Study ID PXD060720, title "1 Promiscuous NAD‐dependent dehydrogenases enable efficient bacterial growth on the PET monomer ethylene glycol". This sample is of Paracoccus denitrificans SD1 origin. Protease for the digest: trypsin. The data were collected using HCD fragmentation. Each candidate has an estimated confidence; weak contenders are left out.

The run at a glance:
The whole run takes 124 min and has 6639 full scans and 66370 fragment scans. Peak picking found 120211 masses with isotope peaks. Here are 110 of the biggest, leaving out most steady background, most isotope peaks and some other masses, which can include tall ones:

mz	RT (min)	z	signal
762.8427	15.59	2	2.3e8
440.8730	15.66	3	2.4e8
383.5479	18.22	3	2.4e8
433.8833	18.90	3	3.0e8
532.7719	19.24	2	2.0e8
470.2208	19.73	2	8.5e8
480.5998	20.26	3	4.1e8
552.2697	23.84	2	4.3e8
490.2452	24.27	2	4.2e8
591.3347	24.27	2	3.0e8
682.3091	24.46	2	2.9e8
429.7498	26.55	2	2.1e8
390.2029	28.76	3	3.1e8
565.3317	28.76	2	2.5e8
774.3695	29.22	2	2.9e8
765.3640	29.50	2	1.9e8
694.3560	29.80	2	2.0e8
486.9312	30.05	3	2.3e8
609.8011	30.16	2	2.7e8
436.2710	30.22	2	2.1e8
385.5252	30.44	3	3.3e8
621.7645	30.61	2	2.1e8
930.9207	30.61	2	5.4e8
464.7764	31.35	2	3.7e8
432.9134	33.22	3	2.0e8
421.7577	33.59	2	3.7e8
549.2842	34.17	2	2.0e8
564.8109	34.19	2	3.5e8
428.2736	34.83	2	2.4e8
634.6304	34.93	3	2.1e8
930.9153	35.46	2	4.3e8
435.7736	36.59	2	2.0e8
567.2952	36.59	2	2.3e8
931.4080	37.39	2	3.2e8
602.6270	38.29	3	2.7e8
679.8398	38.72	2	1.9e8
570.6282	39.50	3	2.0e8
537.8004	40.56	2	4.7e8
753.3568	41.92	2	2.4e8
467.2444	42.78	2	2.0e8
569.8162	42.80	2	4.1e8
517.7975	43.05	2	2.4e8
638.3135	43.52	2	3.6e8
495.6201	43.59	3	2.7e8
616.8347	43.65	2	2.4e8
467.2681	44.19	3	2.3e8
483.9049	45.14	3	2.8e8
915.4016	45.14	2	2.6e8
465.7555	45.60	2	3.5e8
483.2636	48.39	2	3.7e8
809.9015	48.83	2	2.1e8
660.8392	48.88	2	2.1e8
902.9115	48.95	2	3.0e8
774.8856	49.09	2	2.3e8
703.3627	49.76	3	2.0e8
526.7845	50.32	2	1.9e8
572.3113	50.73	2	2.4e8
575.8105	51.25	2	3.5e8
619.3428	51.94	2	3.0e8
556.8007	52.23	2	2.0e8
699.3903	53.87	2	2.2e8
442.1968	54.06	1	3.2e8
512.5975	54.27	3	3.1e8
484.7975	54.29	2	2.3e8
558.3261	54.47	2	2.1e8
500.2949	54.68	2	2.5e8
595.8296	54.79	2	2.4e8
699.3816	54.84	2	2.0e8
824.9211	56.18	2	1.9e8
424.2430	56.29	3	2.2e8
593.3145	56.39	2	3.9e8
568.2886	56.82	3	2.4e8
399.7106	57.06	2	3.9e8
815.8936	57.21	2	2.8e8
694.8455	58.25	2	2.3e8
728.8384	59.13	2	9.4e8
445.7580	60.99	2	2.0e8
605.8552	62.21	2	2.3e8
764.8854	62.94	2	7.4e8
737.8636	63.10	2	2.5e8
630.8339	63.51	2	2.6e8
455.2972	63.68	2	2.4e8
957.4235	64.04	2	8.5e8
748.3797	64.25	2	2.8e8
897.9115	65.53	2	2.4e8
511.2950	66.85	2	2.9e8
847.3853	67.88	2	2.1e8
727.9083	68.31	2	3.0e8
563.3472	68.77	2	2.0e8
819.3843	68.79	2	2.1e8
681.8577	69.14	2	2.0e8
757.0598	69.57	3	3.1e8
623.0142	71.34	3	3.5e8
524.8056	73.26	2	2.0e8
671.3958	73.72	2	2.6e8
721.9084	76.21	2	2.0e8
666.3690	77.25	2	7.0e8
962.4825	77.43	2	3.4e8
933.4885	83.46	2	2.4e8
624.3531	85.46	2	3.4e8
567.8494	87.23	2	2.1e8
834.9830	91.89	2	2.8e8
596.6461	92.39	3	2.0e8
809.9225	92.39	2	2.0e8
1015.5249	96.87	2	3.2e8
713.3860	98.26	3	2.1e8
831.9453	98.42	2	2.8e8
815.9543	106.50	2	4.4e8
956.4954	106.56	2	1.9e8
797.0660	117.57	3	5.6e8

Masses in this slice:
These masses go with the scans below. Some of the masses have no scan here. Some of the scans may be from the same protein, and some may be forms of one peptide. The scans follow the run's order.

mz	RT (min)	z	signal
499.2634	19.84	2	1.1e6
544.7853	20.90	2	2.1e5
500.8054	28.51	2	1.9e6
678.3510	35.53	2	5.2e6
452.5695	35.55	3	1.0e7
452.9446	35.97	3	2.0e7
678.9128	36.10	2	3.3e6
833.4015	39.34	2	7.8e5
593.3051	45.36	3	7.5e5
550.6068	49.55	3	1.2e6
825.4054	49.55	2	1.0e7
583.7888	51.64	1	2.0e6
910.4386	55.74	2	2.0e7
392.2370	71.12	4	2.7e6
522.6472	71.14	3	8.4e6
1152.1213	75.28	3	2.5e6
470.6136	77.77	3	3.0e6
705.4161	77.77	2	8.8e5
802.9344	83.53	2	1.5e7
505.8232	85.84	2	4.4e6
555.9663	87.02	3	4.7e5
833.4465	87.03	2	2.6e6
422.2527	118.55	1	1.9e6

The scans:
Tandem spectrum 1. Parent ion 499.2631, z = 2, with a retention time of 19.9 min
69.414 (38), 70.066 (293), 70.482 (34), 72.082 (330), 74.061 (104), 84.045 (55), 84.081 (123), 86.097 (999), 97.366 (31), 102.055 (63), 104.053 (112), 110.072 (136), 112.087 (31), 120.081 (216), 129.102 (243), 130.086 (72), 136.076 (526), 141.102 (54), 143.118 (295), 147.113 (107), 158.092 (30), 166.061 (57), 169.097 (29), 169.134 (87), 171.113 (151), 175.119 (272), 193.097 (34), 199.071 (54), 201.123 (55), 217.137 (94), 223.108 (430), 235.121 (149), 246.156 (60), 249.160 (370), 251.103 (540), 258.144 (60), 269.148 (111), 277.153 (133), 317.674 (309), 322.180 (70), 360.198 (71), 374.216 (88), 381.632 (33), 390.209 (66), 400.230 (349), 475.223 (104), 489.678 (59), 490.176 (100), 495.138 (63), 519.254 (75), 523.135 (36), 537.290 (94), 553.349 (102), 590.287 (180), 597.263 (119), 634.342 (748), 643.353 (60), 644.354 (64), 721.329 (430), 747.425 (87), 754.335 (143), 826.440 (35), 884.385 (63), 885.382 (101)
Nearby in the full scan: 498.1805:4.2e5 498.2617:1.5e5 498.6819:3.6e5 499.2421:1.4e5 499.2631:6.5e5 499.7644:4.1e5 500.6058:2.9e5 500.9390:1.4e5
Sequence: SYLPHPQR
Estimated confidence: confident, 99%
Source protein: Uncharacterized protein (Pden_2260, A1B4A8)
Interpreted peaks:
mz,ion
175.119,y(1)
400.230,y(3)
537.290,y(4)
269.148,y(4)++
634.342,y(5)
317.674,y(5)++
747.425,y(6)
374.216,y(6)++
251.103,b(2)
158.092,y(1)-NH3
223.108,a(2)
235.121,PH internal
70.066,imm. P
84.045,imm. Q-NH3
86.097,imm. L/I
110.072,imm. H
112.087,imm. R-NH3
136.076,imm. Y
Likely interfering peptide: LYMAESQR/2 at m/z 499.24, with b(2) 277.153, y(3) 390.209, y(4) 519.254, y(5) 590.287, y(6) 721.329

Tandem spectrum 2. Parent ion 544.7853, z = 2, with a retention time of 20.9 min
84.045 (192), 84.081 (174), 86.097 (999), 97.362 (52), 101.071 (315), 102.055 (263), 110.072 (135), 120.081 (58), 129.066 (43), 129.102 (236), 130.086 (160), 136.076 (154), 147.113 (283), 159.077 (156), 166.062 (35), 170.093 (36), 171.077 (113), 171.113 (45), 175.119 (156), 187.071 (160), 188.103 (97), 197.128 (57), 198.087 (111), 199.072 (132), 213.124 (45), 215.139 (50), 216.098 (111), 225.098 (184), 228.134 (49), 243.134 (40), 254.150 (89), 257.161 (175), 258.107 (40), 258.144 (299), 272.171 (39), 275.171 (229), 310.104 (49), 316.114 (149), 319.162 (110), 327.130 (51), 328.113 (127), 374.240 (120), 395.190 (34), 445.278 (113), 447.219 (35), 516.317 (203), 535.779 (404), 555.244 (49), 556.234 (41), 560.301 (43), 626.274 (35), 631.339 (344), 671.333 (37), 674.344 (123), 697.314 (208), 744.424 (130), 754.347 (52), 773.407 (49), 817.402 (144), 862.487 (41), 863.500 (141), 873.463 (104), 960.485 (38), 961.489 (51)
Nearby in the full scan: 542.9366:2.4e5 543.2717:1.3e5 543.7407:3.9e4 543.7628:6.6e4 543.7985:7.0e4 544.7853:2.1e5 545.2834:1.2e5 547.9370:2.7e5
Sequence: QSELDAAVQK
Estimated confidence: probable, 90%
Source protein: DUF1013 domain-containing protein (Pden_2258, A1B4A6)
Interpreted peaks:
mz,ion
147.113,y(1)
275.171,y(2)
374.240,y(3)
445.278,y(4)
516.317,y(5)
631.339,y(6)
744.424,y(7)
873.463,y(8)
216.098,b(2)
129.102,y(1)-H2O
130.086,y(1)-NH3
257.161,y(2)-H2O
258.144,y(2)-NH3
198.087,b(2)-H2O
199.072,b(2)-NH3
327.130,b(3)-H2O
328.113,b(3)-NH3
555.244,b(5)-H2O
626.274,b(6)-H2O
697.314,b(7)-H2O
101.071,a(1)
188.103,a(2)
535.779,precursor-H2O++
159.077,DA-CO internal
171.113,AV internal
187.071,DA internal
215.139,EL-CO internal
228.134,VQ internal
243.134,EL internal
258.107,DAA internal
84.045,imm. E-H2O
84.081,imm. K-NH3
86.097,imm. L/I
102.055,imm. E

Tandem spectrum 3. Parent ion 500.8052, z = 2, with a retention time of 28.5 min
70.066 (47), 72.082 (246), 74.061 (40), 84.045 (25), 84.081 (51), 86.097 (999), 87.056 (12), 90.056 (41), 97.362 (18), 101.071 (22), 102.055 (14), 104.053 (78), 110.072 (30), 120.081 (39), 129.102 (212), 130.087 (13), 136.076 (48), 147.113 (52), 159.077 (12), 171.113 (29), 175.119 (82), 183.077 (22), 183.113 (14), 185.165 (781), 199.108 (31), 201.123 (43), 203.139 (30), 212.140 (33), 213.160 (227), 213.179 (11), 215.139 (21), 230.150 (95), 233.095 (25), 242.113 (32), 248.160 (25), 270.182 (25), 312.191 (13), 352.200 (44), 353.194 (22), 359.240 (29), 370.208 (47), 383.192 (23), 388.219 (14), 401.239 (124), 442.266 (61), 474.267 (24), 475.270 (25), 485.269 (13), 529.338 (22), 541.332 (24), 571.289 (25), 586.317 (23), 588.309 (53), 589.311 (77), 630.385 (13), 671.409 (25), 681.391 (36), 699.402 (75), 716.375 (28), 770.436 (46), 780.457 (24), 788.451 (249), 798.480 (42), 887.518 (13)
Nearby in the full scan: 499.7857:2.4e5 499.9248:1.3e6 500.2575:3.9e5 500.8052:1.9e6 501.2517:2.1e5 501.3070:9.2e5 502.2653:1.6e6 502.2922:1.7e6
Sequence: LVGTTKPTIA
Estimated confidence: confident, 99%
Source protein: DUF1013 domain-containing protein (Pden_2258, A1B4A6)
Interpreted peaks:
mz,ion
90.056,y(1)
203.139,y(2)
401.239,y(4)
529.338,y(5)
630.385,y(6)
788.451,y(8)
887.518,y(9)
213.160,b(2)
270.182,b(3)
798.480,b(8)
770.436,y(8)-H2O
780.457,b(8)-H2O
185.165,a(2)
159.077,GT internal
171.113,PT-CO internal
199.108,PT internal
212.140,TK-H2O internal
215.139,TI internal
230.150,TK internal
312.191,PTI internal
388.219,GTTK internal
70.066,imm. P
72.082,imm. V
74.061,imm. T
84.081,imm. K-NH3
86.097,imm. L/I

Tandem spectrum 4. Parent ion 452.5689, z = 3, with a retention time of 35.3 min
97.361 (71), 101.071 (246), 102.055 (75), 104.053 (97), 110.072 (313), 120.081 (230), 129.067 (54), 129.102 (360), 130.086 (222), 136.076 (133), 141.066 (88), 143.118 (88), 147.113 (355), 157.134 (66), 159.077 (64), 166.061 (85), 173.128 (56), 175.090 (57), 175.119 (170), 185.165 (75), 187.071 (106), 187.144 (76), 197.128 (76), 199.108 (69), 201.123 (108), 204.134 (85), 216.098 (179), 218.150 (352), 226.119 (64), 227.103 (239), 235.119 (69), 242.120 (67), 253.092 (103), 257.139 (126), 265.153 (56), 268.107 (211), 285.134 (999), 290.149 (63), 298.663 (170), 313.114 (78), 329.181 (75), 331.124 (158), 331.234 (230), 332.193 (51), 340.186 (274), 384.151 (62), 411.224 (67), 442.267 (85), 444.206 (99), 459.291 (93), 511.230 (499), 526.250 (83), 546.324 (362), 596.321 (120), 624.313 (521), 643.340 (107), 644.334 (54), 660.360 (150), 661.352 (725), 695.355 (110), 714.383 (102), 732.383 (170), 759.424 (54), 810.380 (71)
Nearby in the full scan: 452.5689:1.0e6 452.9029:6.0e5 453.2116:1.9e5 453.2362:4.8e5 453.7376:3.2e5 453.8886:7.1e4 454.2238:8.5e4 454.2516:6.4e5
Sequence: FHPELADSQIAK
Estimated confidence: confident, 99%
Source protein: DUF1013 domain-containing protein (Pden_2258, A1B4A6)
Interpreted peaks:
mz,ion
147.113,y(1)
218.150,y(2)
331.234,y(3)
459.291,y(4)
546.324,y(5)
661.352,y(6)
732.383,y(7)
285.134,b(2)
511.230,b(4)
624.313,b(5)
695.355,b(6)
810.380,b(7)
129.102,y(1)-H2O
130.086,y(1)-NH3
201.123,y(2)-NH3
442.267,y(4)-NH3
265.153,y(5)-NH3++
643.340,y(6)-H2O
714.383,y(7)-H2O
257.139,a(2)
596.321,a(5)
159.077,AD-CO internal
187.071,AD internal
199.108,PE-CO internal
216.098,SQ internal
227.103,PE internal
235.119,HP internal
313.114,DSQ-H2O internal
329.181,SQI internal
331.124,DSQ internal
340.186,PEL internal
411.224,PELA internal
444.206,DSQI internal
526.250,PELAD internal
101.071,imm. Q
102.055,imm. E
110.072,imm. H
120.081,imm. F

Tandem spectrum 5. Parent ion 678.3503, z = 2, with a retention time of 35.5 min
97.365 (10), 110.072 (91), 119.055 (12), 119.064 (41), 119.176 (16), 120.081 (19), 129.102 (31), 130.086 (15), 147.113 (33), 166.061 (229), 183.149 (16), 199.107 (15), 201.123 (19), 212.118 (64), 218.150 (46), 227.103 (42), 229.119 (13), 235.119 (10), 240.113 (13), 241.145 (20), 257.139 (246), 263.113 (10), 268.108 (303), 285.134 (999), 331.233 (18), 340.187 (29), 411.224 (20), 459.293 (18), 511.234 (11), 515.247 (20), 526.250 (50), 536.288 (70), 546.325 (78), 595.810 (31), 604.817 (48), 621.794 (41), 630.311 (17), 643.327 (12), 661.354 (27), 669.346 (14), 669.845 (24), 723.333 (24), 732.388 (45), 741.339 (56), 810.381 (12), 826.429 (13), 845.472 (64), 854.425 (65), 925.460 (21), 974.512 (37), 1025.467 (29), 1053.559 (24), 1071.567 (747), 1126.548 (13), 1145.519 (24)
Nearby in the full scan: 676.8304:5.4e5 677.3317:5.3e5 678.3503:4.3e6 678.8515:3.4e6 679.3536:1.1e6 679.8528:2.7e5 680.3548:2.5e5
Same neutral mass as scan 4, in a different charge state and at about the same time. Shared peaks include scan 4's b(7), y(1), y(2), y(3), y(4), y(5), y(6) and y(7).
Sequence: FHPELADSQIAK
Estimated confidence: confident, 99%
Source protein: DUF1013 domain-containing protein (Pden_2258, A1B4A6)
Interpreted peaks:
mz,ion
147.113,y(1)
218.150,y(2)
331.233,y(3)
459.293,y(4)
546.325,y(5)
661.354,y(6)
732.388,y(7)
845.472,y(8)
974.512,y(9)
1071.567,y(10)
536.288,y(10)++
604.817,y(11)++
285.134,b(2)
511.234,b(4)
810.381,b(7)
1025.467,b(9)
129.102,y(1)-H2O
130.086,y(1)-NH3
201.123,y(2)-NH3
1053.559,y(10)-H2O
595.810,y(11)-H2O++
257.139,a(2)
669.346,precursor-H2O++
199.107,PE-CO internal
227.103,PE internal
235.119,HP internal
340.187,PEL internal
411.224,PELA internal
526.250,PELAD internal
110.072,imm. H
120.081,imm. F
669.845,precursor-H2O++ M+1

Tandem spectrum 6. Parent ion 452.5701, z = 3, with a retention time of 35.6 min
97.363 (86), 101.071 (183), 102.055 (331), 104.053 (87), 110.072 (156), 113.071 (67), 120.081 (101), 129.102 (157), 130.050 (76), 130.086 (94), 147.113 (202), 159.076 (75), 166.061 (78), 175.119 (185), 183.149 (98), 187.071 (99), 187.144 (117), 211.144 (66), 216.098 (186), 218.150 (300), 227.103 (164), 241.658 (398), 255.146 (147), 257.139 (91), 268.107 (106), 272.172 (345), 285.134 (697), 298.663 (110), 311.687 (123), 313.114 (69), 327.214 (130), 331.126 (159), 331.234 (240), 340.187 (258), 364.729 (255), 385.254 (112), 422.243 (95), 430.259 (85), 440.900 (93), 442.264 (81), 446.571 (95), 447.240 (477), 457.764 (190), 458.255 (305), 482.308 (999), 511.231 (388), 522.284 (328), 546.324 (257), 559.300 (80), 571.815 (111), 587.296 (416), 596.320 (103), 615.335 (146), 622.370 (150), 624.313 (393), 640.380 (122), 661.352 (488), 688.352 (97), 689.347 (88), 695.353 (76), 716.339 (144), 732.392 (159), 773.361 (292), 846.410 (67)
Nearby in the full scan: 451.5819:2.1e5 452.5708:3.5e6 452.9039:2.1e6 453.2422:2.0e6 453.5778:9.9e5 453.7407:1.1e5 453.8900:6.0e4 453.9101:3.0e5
The same neutral mass as scan 5, in a different charge state and at about the same time. Shared peaks include that scan's b(2), b(4), y(1), y(2), y(3), y(5), y(6) and y(7).
Sequence: FHPELADSQIAK
Estimated confidence: confident, 99%
Source protein: DUF1013 domain-containing protein (Pden_2258, A1B4A6)
Interpreted peaks:
mz,ion
147.113,y(1)
218.150,y(2)
331.234,y(3)
546.324,y(5)
661.352,y(6)
732.392,y(7)
285.134,b(2)
511.231,b(4)
624.313,b(5)
695.353,b(6)
129.102,y(1)-H2O
130.086,y(1)-NH3
442.264,y(4)-NH3
257.139,a(2)
596.320,a(5)
446.571,precursor-H2O+++
313.114,DSQ-H2O internal
331.126,DSQ internal
340.187,PEL internal
101.071,imm. Q
102.055,imm. E
110.072,imm. H
120.081,imm. F

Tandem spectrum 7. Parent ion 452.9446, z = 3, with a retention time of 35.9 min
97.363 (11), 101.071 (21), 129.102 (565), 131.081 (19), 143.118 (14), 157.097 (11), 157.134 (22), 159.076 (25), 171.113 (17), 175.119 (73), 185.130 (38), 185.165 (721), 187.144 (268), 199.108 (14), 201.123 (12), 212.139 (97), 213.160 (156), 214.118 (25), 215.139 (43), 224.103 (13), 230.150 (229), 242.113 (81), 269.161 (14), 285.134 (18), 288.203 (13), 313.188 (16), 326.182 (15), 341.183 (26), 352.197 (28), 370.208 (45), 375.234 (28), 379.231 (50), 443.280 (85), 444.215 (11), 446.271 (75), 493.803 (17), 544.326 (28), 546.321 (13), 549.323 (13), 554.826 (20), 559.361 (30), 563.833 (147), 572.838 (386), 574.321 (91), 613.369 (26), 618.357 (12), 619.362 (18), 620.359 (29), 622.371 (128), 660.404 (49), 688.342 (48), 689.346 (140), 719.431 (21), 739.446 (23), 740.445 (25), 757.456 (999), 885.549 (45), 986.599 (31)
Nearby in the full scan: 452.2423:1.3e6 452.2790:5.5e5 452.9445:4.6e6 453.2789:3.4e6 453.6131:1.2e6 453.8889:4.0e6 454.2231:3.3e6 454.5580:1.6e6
Relative to scan 3, the neutral mass is about 356.22 Da heavier. Shared peaks include scan 3's b(2). Moved by the same mass: scan 3's y(1) to 446.271 (y(4) here), y(2) to 559.361 (y(5) here), y(4) to 757.456 (y(7) here), y(5) to 885.549 (y(8) here), y(6) to 986.599 (y(9) here).
Sequence: LVGTTKPTIASIR
Estimated confidence: confident, 99%
Source protein: DUF1013 domain-containing protein (Pden_2258, A1B4A6)
Interpreted peaks:
mz,ion
175.119,y(1)
288.203,y(2)
375.234,y(3)
446.271,y(4)
559.361,y(5)
660.404,y(6)
757.456,y(7)
379.231,y(7)++
885.549,y(8)
443.280,y(8)++
986.599,y(9)
493.803,y(9)++
544.326,y(10)++
572.838,y(11)++
622.371,y(12)++
213.160,b(2)
739.446,y(7)-H2O
563.833,y(11)-H2O++
613.369,y(12)-H2O++
185.165,a(2)
129.102,VG-CO internal
131.081,GT-CO internal
157.097,VG internal
157.134,IA-CO internal
159.076,GT internal
171.113,PT-CO internal
185.130,IA internal
187.144,TI-CO internal
199.108,PT internal
201.123,SI internal
212.139,TK-H2O internal
215.139,TI internal
230.150,TK internal

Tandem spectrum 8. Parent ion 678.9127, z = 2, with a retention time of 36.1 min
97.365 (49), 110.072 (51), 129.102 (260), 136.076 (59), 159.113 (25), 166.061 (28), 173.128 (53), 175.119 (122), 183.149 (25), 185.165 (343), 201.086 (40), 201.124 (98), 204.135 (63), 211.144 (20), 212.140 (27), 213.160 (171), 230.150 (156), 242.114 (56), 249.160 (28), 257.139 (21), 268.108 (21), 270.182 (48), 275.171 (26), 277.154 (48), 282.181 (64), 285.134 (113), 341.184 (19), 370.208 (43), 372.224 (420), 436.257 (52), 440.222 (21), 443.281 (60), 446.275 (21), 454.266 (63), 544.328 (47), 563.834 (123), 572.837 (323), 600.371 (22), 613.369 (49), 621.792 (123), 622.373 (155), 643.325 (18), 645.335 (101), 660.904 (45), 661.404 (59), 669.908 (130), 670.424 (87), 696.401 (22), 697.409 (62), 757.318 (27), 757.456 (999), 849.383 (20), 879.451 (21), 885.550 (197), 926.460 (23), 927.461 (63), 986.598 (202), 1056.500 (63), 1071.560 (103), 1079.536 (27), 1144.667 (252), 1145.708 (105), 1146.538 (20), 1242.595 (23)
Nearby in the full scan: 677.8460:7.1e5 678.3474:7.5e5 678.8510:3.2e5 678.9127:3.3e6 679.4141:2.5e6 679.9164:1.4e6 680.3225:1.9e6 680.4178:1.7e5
Same neutral mass as scan 7, in a different charge state and at about the same time. The peaks in common include that scan's y(4), y(7), y(8), y(8)++, y(9), y(10)++, y(11)++ and y(12)++.
Sequence: LVGTTKPTIASIR
Estimated confidence: confident, 99%
Source protein: DUF1013 domain-containing protein (Pden_2258, A1B4A6)
Interpreted peaks:
mz,ion
175.119,y(1)
446.275,y(4)
757.456,y(7)
885.550,y(8)
443.281,y(8)++
986.598,y(9)
544.328,y(10)++
1144.667,y(11)
572.837,y(11)++
622.373,y(12)++
213.160,b(2)
270.182,b(3)
600.371,b(6)
563.834,y(11)-H2O++
613.369,y(12)-H2O++
454.266,b(5)-H2O
185.165,a(2)
669.908,precursor-H2O++
173.128,SI-CO internal
201.124,SI internal
212.140,TK-H2O internal
230.150,TK internal

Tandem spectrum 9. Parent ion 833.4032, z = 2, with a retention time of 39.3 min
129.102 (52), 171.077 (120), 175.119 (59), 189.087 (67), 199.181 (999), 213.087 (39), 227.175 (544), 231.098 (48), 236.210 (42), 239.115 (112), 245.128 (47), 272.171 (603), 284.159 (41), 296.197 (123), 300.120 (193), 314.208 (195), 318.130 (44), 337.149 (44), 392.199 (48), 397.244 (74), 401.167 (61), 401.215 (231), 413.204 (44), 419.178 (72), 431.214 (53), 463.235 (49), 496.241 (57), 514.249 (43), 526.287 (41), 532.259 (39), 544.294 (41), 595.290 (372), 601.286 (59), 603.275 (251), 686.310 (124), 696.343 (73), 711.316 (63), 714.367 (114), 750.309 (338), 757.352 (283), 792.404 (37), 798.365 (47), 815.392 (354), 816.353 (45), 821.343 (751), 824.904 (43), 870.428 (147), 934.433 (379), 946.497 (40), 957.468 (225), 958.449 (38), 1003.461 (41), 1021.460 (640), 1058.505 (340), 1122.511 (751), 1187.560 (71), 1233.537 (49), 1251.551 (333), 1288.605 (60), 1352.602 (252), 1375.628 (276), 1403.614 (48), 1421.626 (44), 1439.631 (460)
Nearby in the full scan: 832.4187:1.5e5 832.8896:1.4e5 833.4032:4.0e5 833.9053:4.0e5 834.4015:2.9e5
Sequence: LLSTETSLAM[Oxidation]SDEPR
Estimated confidence: confident, 99%
Source protein: DUF1013 domain-containing protein (Pden_2258, A1B4A6)
Interpreted peaks:
mz,ion
175.119,y(1)
272.171,y(2)
401.215,y(3)
603.275,y(5)
750.309,y(6)
821.343,y(7)
934.433,y(8)
1021.460,y(9)
1122.511,y(10)
1251.551,y(11)
1352.602,y(12)
1439.631,y(13)
227.175,b(2)
314.208,b(3)
544.294,b(5)
686.310,y(6)-CH4SO
757.352,y(7)-CH4SO
870.428,y(8)-CH4SO
957.468,y(9)-CH4SO
1003.461,y(9)-H2O
1058.505,y(10)-CH4SO
1187.560,y(11)-CH4SO
1233.537,y(11)-H2O
1288.605,y(12)-CH4SO
1375.628,y(13)-CH4SO
1421.626,y(13)-H2O
711.316,y(13)-H2O++
296.197,b(3)-H2O
397.244,b(4)-H2O
526.287,b(5)-H2O
714.367,b(7)-H2O
199.181,a(2)
171.077,ST-H2O internal
189.087,ST internal
213.087,TE-H2O internal
231.098,TE internal
300.120,STE-H2O internal
318.130,STE internal
419.178,STET internal
431.214,LSTE internal

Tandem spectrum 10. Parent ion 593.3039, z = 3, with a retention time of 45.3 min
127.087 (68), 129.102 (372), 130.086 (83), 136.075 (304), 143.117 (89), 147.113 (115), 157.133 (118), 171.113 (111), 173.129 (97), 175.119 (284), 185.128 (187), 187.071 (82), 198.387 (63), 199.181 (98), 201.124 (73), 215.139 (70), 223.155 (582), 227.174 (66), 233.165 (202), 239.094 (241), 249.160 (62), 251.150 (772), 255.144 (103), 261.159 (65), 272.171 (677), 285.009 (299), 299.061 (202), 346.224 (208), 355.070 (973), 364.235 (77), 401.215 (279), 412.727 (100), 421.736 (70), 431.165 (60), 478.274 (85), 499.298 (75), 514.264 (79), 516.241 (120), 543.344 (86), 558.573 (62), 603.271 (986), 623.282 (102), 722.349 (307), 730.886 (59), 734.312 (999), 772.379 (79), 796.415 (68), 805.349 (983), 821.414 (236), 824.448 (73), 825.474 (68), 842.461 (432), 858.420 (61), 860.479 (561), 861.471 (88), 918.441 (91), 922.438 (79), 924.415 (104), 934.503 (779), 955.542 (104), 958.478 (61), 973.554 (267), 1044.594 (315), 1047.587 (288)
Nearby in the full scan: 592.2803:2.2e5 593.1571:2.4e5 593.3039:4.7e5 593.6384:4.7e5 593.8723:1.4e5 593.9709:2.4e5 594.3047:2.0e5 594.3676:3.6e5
Against scan 9, this peptide measures about 112.10 Da heavier. Shared peaks include scan 9's y(1), y(2), y(3) and y(5).
Sequence: KLLSTETSLAMSDEPR
Estimated confidence: confident, 99%
Source protein: DUF1013 domain-containing protein (Pden_2258, A1B4A6)
Interpreted peaks:
mz,ion
175.119,y(1)
272.171,y(2)
401.215,y(3)
516.241,y(4)
603.271,y(5)
734.312,y(6)
805.349,y(7)
918.441,y(8)
543.344,b(5)
860.479,b(8)
973.554,b(9)
1044.594,b(10)
255.144,y(2)-NH3
842.461,b(8)-H2O
421.736,b(8)-H2O++
955.542,b(9)-H2O
478.274,b(9)-H2O++
157.133,LA-CO internal
173.129,LS-CO internal
185.128,LA internal
199.181,LL-CO internal
201.124,LS internal
227.174,LL internal

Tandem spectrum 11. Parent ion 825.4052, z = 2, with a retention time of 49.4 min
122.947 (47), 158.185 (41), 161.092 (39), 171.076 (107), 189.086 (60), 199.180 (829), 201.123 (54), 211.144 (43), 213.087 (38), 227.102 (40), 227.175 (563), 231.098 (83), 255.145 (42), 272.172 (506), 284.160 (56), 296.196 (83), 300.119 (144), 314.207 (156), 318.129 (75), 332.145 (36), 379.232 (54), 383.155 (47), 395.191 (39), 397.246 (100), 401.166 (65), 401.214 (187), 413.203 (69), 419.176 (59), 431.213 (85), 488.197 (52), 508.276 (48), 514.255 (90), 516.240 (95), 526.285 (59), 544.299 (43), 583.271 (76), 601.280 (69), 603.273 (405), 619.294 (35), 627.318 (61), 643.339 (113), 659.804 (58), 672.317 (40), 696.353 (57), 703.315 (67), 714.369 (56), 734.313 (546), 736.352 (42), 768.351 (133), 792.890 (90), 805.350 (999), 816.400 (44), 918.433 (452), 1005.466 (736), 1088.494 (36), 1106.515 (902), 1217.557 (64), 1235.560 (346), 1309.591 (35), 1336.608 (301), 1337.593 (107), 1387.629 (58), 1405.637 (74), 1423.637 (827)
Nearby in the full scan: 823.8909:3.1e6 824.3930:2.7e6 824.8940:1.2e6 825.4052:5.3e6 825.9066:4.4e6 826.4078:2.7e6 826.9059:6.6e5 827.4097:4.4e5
Relative to scan 9, the neutral mass is about 16.00 Da lighter. Shared peaks include scan 9's b(2), b(3), b(5), y(2), y(3) and y(5). Moved by the same mass: scan 9's y(6) to 734.313, y(7) to 805.350, y(8) to 918.433, y(9) to 1005.466, y(10) to 1106.515.
Sequence: LLSTETSLAMSDEPR
Estimated confidence: confident, 99%
Source protein: DUF1013 domain-containing protein (Pden_2258, A1B4A6)
Interpreted peaks:
mz,ion
272.172,y(2)
401.214,y(3)
516.240,y(4)
603.273,y(5)
734.313,y(6)
805.350,y(7)
918.433,y(8)
1005.466,y(9)
1106.515,y(10)
1235.560,y(11)
1336.608,y(12)
1423.637,y(13)
227.175,b(2)
314.207,b(3)
544.299,b(5)
255.145,y(2)-NH3
1088.494,y(10)-H2O
1217.557,y(11)-H2O
659.804,y(12)-H2O++
1405.637,y(13)-H2O
703.315,y(13)-H2O++
296.196,b(3)-H2O
397.246,b(4)-H2O
526.285,b(5)-H2O
714.369,b(7)-H2O
199.180,a(2)
816.400,precursor-H2O++
161.092,ST-CO internal
171.076,ST-H2O internal
189.086,ST internal
201.123,LS internal
213.087,TE-H2O internal
227.102,EP internal
231.098,TE internal
300.119,STE-H2O internal
318.129,STE internal
332.145,TET internal
419.176,STET internal
431.213,LSTE internal

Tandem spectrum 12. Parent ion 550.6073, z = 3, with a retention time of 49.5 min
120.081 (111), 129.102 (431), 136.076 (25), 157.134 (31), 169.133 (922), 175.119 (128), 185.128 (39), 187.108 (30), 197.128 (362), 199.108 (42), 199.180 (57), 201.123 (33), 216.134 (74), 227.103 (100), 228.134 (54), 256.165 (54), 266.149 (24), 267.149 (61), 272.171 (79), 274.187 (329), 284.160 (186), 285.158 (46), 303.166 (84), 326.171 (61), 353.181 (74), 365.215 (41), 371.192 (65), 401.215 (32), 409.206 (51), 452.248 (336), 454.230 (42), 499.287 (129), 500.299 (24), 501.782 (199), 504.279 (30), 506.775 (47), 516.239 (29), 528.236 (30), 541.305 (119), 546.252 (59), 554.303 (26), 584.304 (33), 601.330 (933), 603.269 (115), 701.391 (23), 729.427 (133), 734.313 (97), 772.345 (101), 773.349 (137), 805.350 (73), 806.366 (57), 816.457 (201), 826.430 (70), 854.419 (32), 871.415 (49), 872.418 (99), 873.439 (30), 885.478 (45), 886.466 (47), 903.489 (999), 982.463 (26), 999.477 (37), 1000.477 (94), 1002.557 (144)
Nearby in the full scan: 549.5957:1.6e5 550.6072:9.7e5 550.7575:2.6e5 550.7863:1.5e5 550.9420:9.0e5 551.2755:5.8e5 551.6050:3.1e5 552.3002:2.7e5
Same neutral mass as scan 11, at another charge and at about the same time. Shared peaks include that scan's y(2), y(3), y(4), y(5), y(6) and y(7).
Sequence: LLSTETSLAMSDEPR
Estimated confidence: probable, 90%
Source protein: DUF1013 domain-containing protein (Pden_2258, A1B4A6)
Interpreted peaks:
mz,ion
175.119,y(1)
272.171,y(2)
401.215,y(3)
516.239,y(4)
603.269,y(5)
734.313,y(6)
805.350,y(7)
199.180,a(2)

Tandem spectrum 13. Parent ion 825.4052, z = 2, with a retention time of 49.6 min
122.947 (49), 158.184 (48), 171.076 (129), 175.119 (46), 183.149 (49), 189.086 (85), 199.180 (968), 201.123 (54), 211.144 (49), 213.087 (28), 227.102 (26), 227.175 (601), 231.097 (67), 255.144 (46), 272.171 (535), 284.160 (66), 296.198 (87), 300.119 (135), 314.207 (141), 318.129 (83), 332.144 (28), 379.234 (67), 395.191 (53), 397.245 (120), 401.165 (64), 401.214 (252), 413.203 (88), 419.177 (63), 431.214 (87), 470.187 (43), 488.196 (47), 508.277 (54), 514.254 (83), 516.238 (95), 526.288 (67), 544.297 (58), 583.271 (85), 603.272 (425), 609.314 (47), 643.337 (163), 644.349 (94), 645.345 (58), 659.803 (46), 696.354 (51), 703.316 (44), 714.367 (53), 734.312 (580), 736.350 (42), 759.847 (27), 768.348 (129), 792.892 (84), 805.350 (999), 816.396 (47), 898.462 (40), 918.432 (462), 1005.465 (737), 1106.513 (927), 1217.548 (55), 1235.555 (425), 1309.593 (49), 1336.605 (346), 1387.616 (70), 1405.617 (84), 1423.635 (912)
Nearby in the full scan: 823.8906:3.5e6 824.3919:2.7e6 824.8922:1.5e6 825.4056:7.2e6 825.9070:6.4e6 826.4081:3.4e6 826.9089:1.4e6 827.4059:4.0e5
The same precursor as scan 11 and at about the same time. Shared peaks include that scan's y(6), y(7), y(8), y(9), y(10), y(11), y(12) and y(13).
Sequence: LLSTETSLAMSDEPR
Estimated confidence: confident, 99%
Source protein: DUF1013 domain-containing protein (Pden_2258, A1B4A6)
Interpreted peaks:
mz,ion
175.119,y(1)
272.171,y(2)
401.214,y(3)
516.238,y(4)
603.272,y(5)
734.312,y(6)
805.350,y(7)
918.432,y(8)
1005.465,y(9)
1106.513,y(10)
1235.555,y(11)
1336.605,y(12)
1423.635,y(13)
227.175,b(2)
314.207,b(3)
544.297,b(5)
645.345,b(6)
255.144,y(2)-NH3
1217.548,y(11)-H2O
659.803,y(12)-H2O++
1405.617,y(13)-H2O
703.316,y(13)-H2O++
296.198,b(3)-H2O
397.245,b(4)-H2O
526.288,b(5)-H2O
714.367,b(7)-H2O
199.180,a(2)
816.396,precursor-H2O++
171.076,ST-H2O internal
189.086,ST internal
201.123,LS internal
213.087,TE-H2O internal
227.102,EP internal
231.097,TE internal
300.119,STE-H2O internal
318.129,STE internal
332.144,TET internal
419.177,STET internal
431.214,LSTE internal

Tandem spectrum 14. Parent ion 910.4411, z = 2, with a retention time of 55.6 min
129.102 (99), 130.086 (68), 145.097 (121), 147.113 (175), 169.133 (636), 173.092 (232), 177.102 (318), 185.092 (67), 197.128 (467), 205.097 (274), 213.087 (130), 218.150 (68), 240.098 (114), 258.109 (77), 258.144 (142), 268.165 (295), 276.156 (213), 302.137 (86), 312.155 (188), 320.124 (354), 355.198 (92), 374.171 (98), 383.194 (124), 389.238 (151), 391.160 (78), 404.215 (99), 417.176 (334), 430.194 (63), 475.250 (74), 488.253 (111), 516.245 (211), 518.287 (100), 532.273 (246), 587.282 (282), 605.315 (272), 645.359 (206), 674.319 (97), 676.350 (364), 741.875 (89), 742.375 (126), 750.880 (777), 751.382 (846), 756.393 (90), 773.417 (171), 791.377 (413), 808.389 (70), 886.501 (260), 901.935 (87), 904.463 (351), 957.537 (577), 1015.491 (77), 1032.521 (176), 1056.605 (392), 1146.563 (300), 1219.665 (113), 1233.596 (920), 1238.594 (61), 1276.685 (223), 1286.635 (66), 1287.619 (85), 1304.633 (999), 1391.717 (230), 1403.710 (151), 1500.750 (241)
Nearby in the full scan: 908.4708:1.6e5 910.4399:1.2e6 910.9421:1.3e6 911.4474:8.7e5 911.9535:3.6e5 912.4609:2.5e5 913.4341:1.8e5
Sequence: GFDPVASNQLDASEIEK
Estimated confidence: confident, 99%
Source protein: DUF1013 domain-containing protein (Pden_2258, A1B4A6)
Interpreted peaks:
mz,ion
147.113,y(1)
276.156,y(2)
389.238,y(3)
518.287,y(4)
605.315,y(5)
676.350,y(6)
791.377,y(7)
904.463,y(8)
1032.521,y(9)
1146.563,y(10)
1233.596,y(11)
1304.633,y(12)
1403.710,y(13)
1500.750,y(14)
750.880,y(14)++
808.389,y(15)++
205.097,b(2)
320.124,b(3)
417.176,b(4)
516.245,b(5)
587.282,b(6)
674.319,b(7)
129.102,y(1)-H2O
130.086,y(1)-NH3
258.144,y(2)-H2O
1015.491,y(9)-NH3
741.875,y(14)-H2O++
177.102,a(2)
488.253,a(5)
169.133,PV-CO internal
185.092,DP-CO internal
197.128,PV internal
213.087,DP internal
268.165,PVA internal
312.155,DPV internal
355.198,PVAS internal
383.194,DPVA internal
742.375,y(14)-H2O++ M+1
751.382,y(14)++ M+1
Likely interfering peptide: TAEQDGYVALQLGAGEAK/2 at m/z 910.95, with b(2) 173.092, y(2) 218.150, b(3) 302.137, y(4) 404.215, b(4) 430.194, y(5) 475.250, y(6) 532.273, y(7) 645.359, y(8) 773.417, y(9) 886.501, y(10) 957.537, y(11) 1056.605, y(12) 1219.665, y(13) 1276.685, y(14) 1391.717

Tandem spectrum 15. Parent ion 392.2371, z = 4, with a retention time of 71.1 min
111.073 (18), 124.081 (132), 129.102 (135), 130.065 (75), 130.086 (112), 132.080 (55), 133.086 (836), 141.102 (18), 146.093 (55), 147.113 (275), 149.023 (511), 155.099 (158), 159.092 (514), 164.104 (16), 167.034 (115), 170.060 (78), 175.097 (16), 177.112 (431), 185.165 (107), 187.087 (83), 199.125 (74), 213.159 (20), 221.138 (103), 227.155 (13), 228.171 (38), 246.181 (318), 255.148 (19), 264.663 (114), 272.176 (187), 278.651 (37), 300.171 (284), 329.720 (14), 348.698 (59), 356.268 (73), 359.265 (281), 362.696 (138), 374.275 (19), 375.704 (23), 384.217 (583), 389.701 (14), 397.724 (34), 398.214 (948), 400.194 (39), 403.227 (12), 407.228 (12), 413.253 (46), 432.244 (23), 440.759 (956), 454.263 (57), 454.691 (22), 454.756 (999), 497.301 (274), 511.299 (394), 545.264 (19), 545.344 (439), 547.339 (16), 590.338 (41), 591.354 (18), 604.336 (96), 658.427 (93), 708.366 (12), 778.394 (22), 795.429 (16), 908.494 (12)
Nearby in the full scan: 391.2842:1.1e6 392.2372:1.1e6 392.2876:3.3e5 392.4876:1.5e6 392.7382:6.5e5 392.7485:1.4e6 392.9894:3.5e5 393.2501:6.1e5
Sequence: RQDRPAAILWLVK
Estimated confidence: confident, 99%
Source protein: DUF1013 domain-containing protein (Pden_2258, A1B4A6)
Interpreted peaks:
mz,ion
147.113,y(1)
246.181,y(2)
359.265,y(3)
545.344,y(4)
658.427,y(5)
329.720,y(5)++
400.194,b(3)
278.651,b(4)++
362.696,b(6)++
795.429,b(7)
398.214,b(7)++
454.756,b(8)++
511.299,b(9)++
604.336,b(10)++
403.227,b(10)+++
129.102,y(1)-H2O
130.086,y(1)-NH3
228.171,y(2)-H2O
264.663,y(4)-NH3++
778.394,b(7)-NH3
389.701,b(7)-NH3++
185.165,LV-CO internal
213.159,LV internal
272.176,LW-CO internal
300.171,LW internal
413.253,ILW internal
159.092,imm. W

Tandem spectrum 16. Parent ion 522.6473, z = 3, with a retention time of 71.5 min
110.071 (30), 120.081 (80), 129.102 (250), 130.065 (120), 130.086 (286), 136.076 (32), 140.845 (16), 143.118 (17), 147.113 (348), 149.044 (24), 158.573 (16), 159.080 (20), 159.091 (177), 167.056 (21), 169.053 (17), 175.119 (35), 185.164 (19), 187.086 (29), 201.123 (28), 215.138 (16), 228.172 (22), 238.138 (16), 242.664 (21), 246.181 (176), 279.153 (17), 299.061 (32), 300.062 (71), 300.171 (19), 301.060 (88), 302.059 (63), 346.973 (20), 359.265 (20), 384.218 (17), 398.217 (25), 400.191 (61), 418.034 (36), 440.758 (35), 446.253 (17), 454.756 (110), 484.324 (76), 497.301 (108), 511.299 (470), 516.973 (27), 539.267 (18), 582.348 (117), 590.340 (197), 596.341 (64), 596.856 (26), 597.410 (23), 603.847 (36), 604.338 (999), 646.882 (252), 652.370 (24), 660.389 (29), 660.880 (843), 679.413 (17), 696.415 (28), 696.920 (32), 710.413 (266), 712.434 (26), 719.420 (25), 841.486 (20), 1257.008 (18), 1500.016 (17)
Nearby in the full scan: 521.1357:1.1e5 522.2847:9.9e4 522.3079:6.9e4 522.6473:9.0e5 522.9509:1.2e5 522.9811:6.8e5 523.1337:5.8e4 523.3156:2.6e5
Same neutral mass as scan 15, in a different charge state and at about the same time. The peaks in common include scan 15's b(3), b(7)++, b(8)++, b(9)++, b(10)++, y(1), y(2) and y(3).
Sequence: RQDRPAAILWLVK
Estimated confidence: confident, 99%
Source protein: DUF1013 domain-containing protein (Pden_2258, A1B4A6)
Interpreted peaks:
mz,ion
147.113,y(1)
246.181,y(2)
359.265,y(3)
400.191,b(3)
398.217,b(7)++
454.756,b(8)++
511.299,b(9)++
604.338,b(10)++
660.880,b(11)++
710.413,b(12)++
129.102,y(1)-H2O
130.086,y(1)-NH3
228.172,y(2)-H2O
696.415,y(12)-H2O++
539.267,b(4)-NH3
652.370,b(11)-NH3++
516.973,precursor-NH3+++
300.171,LW internal
159.091,imm. W
696.920,y(12)-H2O++ M+1

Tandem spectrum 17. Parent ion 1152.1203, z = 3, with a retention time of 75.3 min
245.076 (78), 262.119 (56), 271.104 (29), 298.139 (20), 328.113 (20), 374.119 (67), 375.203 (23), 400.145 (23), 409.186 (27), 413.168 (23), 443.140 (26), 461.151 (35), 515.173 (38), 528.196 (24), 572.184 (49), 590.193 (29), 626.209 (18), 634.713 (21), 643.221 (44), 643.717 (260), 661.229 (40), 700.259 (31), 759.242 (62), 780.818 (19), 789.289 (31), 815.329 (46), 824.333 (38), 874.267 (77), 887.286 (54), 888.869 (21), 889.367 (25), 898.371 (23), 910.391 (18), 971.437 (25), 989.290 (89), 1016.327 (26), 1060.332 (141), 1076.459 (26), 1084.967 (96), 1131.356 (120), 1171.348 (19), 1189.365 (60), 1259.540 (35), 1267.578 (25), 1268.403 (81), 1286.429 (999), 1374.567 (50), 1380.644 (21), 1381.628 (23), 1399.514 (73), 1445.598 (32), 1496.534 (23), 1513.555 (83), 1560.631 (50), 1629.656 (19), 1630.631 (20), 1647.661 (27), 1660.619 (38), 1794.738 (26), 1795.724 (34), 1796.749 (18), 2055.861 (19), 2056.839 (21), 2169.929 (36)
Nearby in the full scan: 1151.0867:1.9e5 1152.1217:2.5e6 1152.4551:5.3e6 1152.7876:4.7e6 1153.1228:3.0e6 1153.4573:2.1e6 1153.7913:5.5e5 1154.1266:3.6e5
Sequence: DEESEAQNDKLDADSFFNLPEADDDEDEDH
Estimated confidence: confident, 99%
Source protein: DUF1013 domain-containing protein (Pden_2258, A1B4A6)
Interpreted peaks:
mz,ion
271.104,y(2)
400.145,y(3)
515.173,y(4)
759.242,y(6)
874.267,y(7)
989.290,y(8)
1060.332,y(9)
1189.365,y(10)
1286.429,y(11)
643.717,y(11)++
1399.514,y(12)
700.259,y(12)++
1513.555,y(13)
1660.619,y(14)
245.076,b(2)
374.119,b(3)
461.151,b(4)
590.193,b(5)
661.229,b(6)
789.289,b(7)
1259.540,b(11)
1374.567,b(12)
1445.598,b(13)
1560.631,b(14)
780.818,b(14)++
1647.661,b(15)
824.333,b(15)++
1794.738,b(16)
1084.967,b(19)++
626.209,y(5)-H2O
634.713,y(11)-H2O++
1496.534,y(13)-NH3
443.140,b(4)-H2O
572.184,b(5)-H2O
643.221,b(6)-H2O
1629.656,b(15)-H2O
1630.631,b(15)-NH3
815.329,b(15)-H2O++
888.869,b(16)-H2O++
1076.459,b(19)-NH3++
262.119,FN internal
298.139,PEA internal
375.203,FNL internal
409.186,FFN internal
413.168,PEAD internal
528.196,PEADD internal
889.367,b(16)-H2O++ M+1

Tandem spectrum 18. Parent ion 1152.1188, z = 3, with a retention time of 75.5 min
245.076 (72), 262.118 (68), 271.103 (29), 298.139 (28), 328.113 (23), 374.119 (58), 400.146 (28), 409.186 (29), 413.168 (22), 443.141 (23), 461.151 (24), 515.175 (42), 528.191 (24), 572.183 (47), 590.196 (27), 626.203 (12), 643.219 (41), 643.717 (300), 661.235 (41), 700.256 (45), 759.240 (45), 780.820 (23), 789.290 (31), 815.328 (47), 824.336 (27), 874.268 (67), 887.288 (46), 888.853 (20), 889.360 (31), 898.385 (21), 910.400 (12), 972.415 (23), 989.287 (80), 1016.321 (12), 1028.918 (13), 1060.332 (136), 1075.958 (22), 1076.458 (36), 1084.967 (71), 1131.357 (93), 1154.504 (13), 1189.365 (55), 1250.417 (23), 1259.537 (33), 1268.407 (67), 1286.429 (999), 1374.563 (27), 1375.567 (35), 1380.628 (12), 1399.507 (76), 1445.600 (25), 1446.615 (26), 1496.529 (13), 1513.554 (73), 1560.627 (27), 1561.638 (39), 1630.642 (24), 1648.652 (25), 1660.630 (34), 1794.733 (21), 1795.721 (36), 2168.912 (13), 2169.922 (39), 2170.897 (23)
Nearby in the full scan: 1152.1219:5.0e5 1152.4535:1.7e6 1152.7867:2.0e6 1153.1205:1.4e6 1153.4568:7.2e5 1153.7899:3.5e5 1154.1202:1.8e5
The same precursor as scan 17 and at about the same time. Shared peaks include scan 17's y(9), y(10), y(11), y(11)++, y(12), y(12)++, y(13) and y(14).
Sequence: DEESEAQNDKLDADSFFNLPEADDDEDEDH
Estimated confidence: confident, 99%
Source protein: DUF1013 domain-containing protein (Pden_2258, A1B4A6)
Interpreted peaks:
mz,ion
271.103,y(2)
400.146,y(3)
515.175,y(4)
759.240,y(6)
874.268,y(7)
989.287,y(8)
1060.332,y(9)
1189.365,y(10)
1286.429,y(11)
643.717,y(11)++
1399.507,y(12)
700.256,y(12)++
1513.554,y(13)
1660.630,y(14)
245.076,b(2)
374.119,b(3)
461.151,b(4)
590.196,b(5)
661.235,b(6)
789.290,b(7)
1259.537,b(11)
1374.563,b(12)
1445.600,b(13)
1560.627,b(14)
780.820,b(14)++
824.336,b(15)++
1794.733,b(16)
2168.912,b(19)
1084.967,b(19)++
626.203,y(5)-H2O
1268.407,y(11)-H2O
1496.529,y(13)-NH3
443.141,b(4)-H2O
572.183,b(5)-H2O
643.219,b(6)-H2O
1630.642,b(15)-NH3
815.328,b(15)-H2O++
888.853,b(16)-H2O++
889.360,b(16)-NH3++
1075.958,b(19)-H2O++
1076.458,b(19)-NH3++
262.118,FN internal
298.139,PEA internal
409.186,FFN internal
413.168,PEAD internal
528.191,PEADD internal
1375.567,b(12) M+1
1446.615,b(13) M+1
1561.638,b(14) M+1
1795.721,b(16) M+1

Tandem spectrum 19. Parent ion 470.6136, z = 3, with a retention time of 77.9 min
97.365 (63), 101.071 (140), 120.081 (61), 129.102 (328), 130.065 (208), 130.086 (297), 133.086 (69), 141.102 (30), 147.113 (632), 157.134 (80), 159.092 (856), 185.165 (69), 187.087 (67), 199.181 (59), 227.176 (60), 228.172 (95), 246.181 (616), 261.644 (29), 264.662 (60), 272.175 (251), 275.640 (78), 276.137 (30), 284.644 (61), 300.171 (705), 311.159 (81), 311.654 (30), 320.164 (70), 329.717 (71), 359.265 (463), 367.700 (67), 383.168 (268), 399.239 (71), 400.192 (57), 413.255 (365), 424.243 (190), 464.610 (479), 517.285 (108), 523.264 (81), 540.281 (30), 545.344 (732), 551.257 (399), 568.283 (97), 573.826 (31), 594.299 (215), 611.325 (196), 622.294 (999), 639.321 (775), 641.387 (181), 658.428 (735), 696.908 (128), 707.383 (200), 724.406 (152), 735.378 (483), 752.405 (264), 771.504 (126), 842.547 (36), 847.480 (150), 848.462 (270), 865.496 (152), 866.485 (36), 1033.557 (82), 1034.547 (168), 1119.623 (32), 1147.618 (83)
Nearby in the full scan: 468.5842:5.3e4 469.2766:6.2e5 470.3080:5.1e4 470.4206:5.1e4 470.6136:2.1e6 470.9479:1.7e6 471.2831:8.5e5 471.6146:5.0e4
Compared with scan 15, the neutral mass is about 156.10 Da lighter. The peaks in common include scan 15's y(1), y(2), y(3), y(4), y(5) and y(5)++. Moved by the same mass, divided by the ion's charge: that scan's b(6)++ to 284.644 (b(5)++ here), b(7) to 639.321 (b(6) here), b(7)++ to 320.164 (b(6)++ here).
Sequence: QDRPAAILWLVK
Estimated confidence: confident, 99%
Source protein: DUF1013 domain-containing protein (Pden_2258, A1B4A6)
Interpreted peaks:
mz,ion
147.113,y(1)
246.181,y(2)
359.265,y(3)
545.344,y(4)
658.428,y(5)
329.717,y(5)++
842.547,y(7)
641.387,y(11)++
400.192,b(3)
568.283,b(5)
284.644,b(5)++
639.321,b(6)
320.164,b(6)++
752.405,b(7)
865.496,b(8)
129.102,y(1)-H2O
130.086,y(1)-NH3
228.172,y(2)-H2O
264.662,y(4)-NH3++
383.168,b(3)-NH3
551.257,b(5)-NH3
275.640,b(5)-H2O++
622.294,b(6)-NH3
311.159,b(6)-H2O++
311.654,b(6)-NH3++
735.378,b(7)-NH3
367.700,b(7)-H2O++
847.480,b(8)-H2O
848.462,b(8)-NH3
424.243,b(8)-H2O++
1033.557,b(9)-H2O
1034.547,b(9)-NH3
517.285,b(9)-H2O++
1147.618,b(10)-NH3
573.826,b(10)-H2O++
101.071,a(1)
611.325,a(6)
724.406,a(7)
464.610,precursor-H2O+++
199.181,IL-CO internal
227.176,IL internal
272.175,LW-CO internal
300.171,LW internal
399.239,WLV internal
413.255,ILW internal
159.092,imm. W

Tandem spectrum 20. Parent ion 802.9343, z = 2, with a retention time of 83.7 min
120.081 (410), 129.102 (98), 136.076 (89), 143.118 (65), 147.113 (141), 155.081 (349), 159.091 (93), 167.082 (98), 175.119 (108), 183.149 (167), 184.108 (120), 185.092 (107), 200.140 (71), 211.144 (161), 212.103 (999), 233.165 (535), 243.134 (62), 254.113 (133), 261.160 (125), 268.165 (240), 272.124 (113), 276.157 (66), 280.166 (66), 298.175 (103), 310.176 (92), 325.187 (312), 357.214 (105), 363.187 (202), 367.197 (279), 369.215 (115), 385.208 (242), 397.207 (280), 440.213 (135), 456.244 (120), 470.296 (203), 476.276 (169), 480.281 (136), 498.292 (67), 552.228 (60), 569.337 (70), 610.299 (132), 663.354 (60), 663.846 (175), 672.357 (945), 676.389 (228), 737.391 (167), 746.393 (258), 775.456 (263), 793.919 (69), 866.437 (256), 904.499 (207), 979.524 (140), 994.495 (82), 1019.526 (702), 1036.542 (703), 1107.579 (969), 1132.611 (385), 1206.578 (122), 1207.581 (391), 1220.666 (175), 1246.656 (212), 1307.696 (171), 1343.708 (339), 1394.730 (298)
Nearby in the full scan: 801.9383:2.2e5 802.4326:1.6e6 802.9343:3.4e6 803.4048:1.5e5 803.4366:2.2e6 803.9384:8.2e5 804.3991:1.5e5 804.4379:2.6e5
Sequence: LPSSIAGLENFSLTR
Estimated confidence: confident, 99%
Source protein: DUF1013 domain-containing protein (Pden_2258, A1B4A6)
Interpreted peaks:
mz,ion
175.119,y(1)
737.391,y(6)
866.437,y(7)
979.524,y(8)
1036.542,y(9)
1107.579,y(10)
1220.666,y(11)
1307.696,y(12)
1394.730,y(13)
746.393,y(14)++
211.144,b(2)
298.175,b(3)
385.208,b(4)
498.292,b(5)
280.166,b(3)-H2O
367.197,b(4)-H2O
480.281,b(5)-H2O
183.149,a(2)
357.214,a(4)
470.296,a(5)
167.082,PS-H2O internal
185.092,PS internal
243.134,LE internal
254.113,PSS-H2O internal
272.124,PSS internal
456.244,PSSIA internal
120.081,imm. F

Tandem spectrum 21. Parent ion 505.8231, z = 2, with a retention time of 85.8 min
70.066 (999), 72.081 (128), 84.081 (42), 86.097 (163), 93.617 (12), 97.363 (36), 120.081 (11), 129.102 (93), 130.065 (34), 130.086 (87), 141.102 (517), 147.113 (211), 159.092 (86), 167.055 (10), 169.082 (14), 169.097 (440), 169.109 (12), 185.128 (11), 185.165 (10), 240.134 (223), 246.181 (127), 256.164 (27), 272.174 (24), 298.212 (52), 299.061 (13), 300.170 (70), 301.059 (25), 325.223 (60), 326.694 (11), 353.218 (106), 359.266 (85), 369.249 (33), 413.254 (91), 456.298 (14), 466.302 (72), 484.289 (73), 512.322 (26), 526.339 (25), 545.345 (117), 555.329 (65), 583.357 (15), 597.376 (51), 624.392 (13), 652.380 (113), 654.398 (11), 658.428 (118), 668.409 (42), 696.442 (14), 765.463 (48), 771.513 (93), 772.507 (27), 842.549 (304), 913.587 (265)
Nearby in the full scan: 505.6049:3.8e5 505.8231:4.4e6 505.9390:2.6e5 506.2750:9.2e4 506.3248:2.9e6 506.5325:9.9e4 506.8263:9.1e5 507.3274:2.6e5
Against scan 19, this peptide measures about 399.19 Da lighter. Shared peaks include scan 19's y(1), y(2), y(3), y(4), y(5) and y(7). Moved by the same mass: scan 19's b(5) to 169.097 (b(2) here), b(6) to 240.134 (b(3) here), b(7) to 353.218 (b(4) here), b(8) to 466.302 (b(5) here).
Sequence: PAAILWLVK
Estimated confidence: confident, 99%
Source protein: DUF1013 domain-containing protein (Pden_2258, A1B4A6)
Interpreted peaks:
mz,ion
147.113,y(1)
246.181,y(2)
359.266,y(3)
545.345,y(4)
658.428,y(5)
771.513,y(6)
842.549,y(7)
913.587,y(8)
169.097,b(2)
240.134,b(3)
353.218,b(4)
466.302,b(5)
652.380,b(6)
765.463,b(7)
129.102,y(1)-H2O
130.086,y(1)-NH3
141.102,a(2)
325.223,a(4)
185.128,AI internal
256.164,AAI internal
272.174,LW-CO internal
298.212,AIL internal
300.170,LW internal
369.249,AAIL internal
413.254,ILW internal
484.289,AILW internal
512.322,LWLV internal
526.339,ILWL internal
70.066,imm. P
72.081,imm. V
84.081,imm. K-NH3
86.097,imm. L/I
159.092,imm. W

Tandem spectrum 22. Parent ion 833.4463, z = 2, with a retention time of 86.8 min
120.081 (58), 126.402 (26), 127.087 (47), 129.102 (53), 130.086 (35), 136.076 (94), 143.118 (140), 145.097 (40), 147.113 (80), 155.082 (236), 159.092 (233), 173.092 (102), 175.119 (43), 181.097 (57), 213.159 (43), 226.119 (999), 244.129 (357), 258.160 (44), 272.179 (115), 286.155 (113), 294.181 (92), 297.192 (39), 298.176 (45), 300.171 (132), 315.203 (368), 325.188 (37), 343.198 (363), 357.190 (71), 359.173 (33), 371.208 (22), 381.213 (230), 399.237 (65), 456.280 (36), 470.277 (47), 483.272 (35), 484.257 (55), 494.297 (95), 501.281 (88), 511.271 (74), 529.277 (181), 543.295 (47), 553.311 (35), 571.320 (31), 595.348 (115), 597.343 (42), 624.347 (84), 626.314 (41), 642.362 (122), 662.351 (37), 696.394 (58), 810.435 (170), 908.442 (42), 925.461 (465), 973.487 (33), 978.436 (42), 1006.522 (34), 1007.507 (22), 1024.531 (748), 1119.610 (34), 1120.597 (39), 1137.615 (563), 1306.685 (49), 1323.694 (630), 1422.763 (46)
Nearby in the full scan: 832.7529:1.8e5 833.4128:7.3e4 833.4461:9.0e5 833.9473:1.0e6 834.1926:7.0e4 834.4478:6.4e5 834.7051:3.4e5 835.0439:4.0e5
Sequence: ATAVWLVDNTTLSFK
Estimated confidence: confident, 99%
Source protein: DUF1013 domain-containing protein (Pden_2258, A1B4A6)
Interpreted peaks:
mz,ion
147.113,y(1)
294.181,y(2)
381.213,y(3)
494.297,y(4)
595.348,y(5)
696.394,y(6)
810.435,y(7)
925.461,y(8)
1024.531,y(9)
1137.615,y(10)
1323.694,y(11)
662.351,y(11)++
1422.763,y(12)
173.092,b(2)
244.129,b(3)
343.198,b(4)
529.277,b(5)
642.362,b(6)
129.102,y(1)-H2O
130.086,y(1)-NH3
908.442,y(8)-NH3
1006.522,y(9)-H2O
1007.507,y(9)-NH3
1119.610,y(10)-H2O
1120.597,y(10)-NH3
155.082,b(2)-H2O
226.119,b(3)-H2O
325.188,b(4)-H2O
511.271,b(5)-H2O
624.347,b(6)-H2O
145.097,a(2)
315.203,a(4)
501.281,a(5)
213.159,LV internal
258.160,VW-CO internal
286.155,VW internal
300.171,WL internal
357.190,AVW internal
399.237,VWL internal
470.277,AVWL internal
120.081,imm. F
159.092,imm. W

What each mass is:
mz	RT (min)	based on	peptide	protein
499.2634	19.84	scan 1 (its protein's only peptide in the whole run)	SYLPHPQR	Uncharacterized protein (A1B4A8) (rests on one peptide)
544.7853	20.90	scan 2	QSELDAAVQK	DUF1013 domain-containing protein (A1B4A6)
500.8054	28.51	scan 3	LVGTTKPTIA	DUF1013 domain-containing protein (A1B4A6)
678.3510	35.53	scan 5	FHPELADSQIAK	DUF1013 domain-containing protein (A1B4A6)
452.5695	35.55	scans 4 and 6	FHPELADSQIAK	DUF1013 domain-containing protein (A1B4A6)
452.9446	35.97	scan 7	LVGTTKPTIASIR	DUF1013 domain-containing protein (A1B4A6)
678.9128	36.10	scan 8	LVGTTKPTIASIR	DUF1013 domain-containing protein (A1B4A6)
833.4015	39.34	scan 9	LLSTETSLAM[Oxidation]SDEPR	DUF1013 domain-containing protein (A1B4A6)
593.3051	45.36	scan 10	KLLSTETSLAMSDEPR	DUF1013 domain-containing protein (A1B4A6)
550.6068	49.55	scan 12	LLSTETSLAMSDEPR	DUF1013 domain-containing protein (A1B4A6)
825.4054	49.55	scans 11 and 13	LLSTETSLAMSDEPR	DUF1013 domain-containing protein (A1B4A6)
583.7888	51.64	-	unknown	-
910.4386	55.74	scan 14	GFDPVASNQLDASEIEK	DUF1013 domain-containing protein (A1B4A6)
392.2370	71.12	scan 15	RQDRPAAILWLVK	DUF1013 domain-containing protein (A1B4A6)
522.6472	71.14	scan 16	RQDRPAAILWLVK	DUF1013 domain-containing protein (A1B4A6)
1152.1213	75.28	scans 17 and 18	DEESEAQNDKLDADSFFNLPEADDDEDEDH	DUF1013 domain-containing protein (A1B4A6)
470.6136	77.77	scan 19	QDRPAAILWLVK	DUF1013 domain-containing protein (A1B4A6)
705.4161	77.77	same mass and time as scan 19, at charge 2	QDRPAAILWLVK	DUF1013 domain-containing protein (A1B4A6)
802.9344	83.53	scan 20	LPSSIAGLENFSLTR	DUF1013 domain-containing protein (A1B4A6)
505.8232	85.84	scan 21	PAAILWLVK	DUF1013 domain-containing protein (A1B4A6)
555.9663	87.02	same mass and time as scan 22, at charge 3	ATAVWLVDNTTLSFK	DUF1013 domain-containing protein (A1B4A6)
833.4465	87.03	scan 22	ATAVWLVDNTTLSFK	DUF1013 domain-containing protein (A1B4A6)
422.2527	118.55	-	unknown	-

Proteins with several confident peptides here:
- Scans 2, 3, 4, 5, 6, 7, 8, 9, 10, 11, 12, 13, 14, 15, 16, 17, 18, 19, 20, 21 and 22: 13 peptides of DUF1013 domain-containing protein (Pden_2258, A1B4A6). These scans cover residues 9-23, 50-66, 100-137, 160-169 and 188-248 of its 248 residues.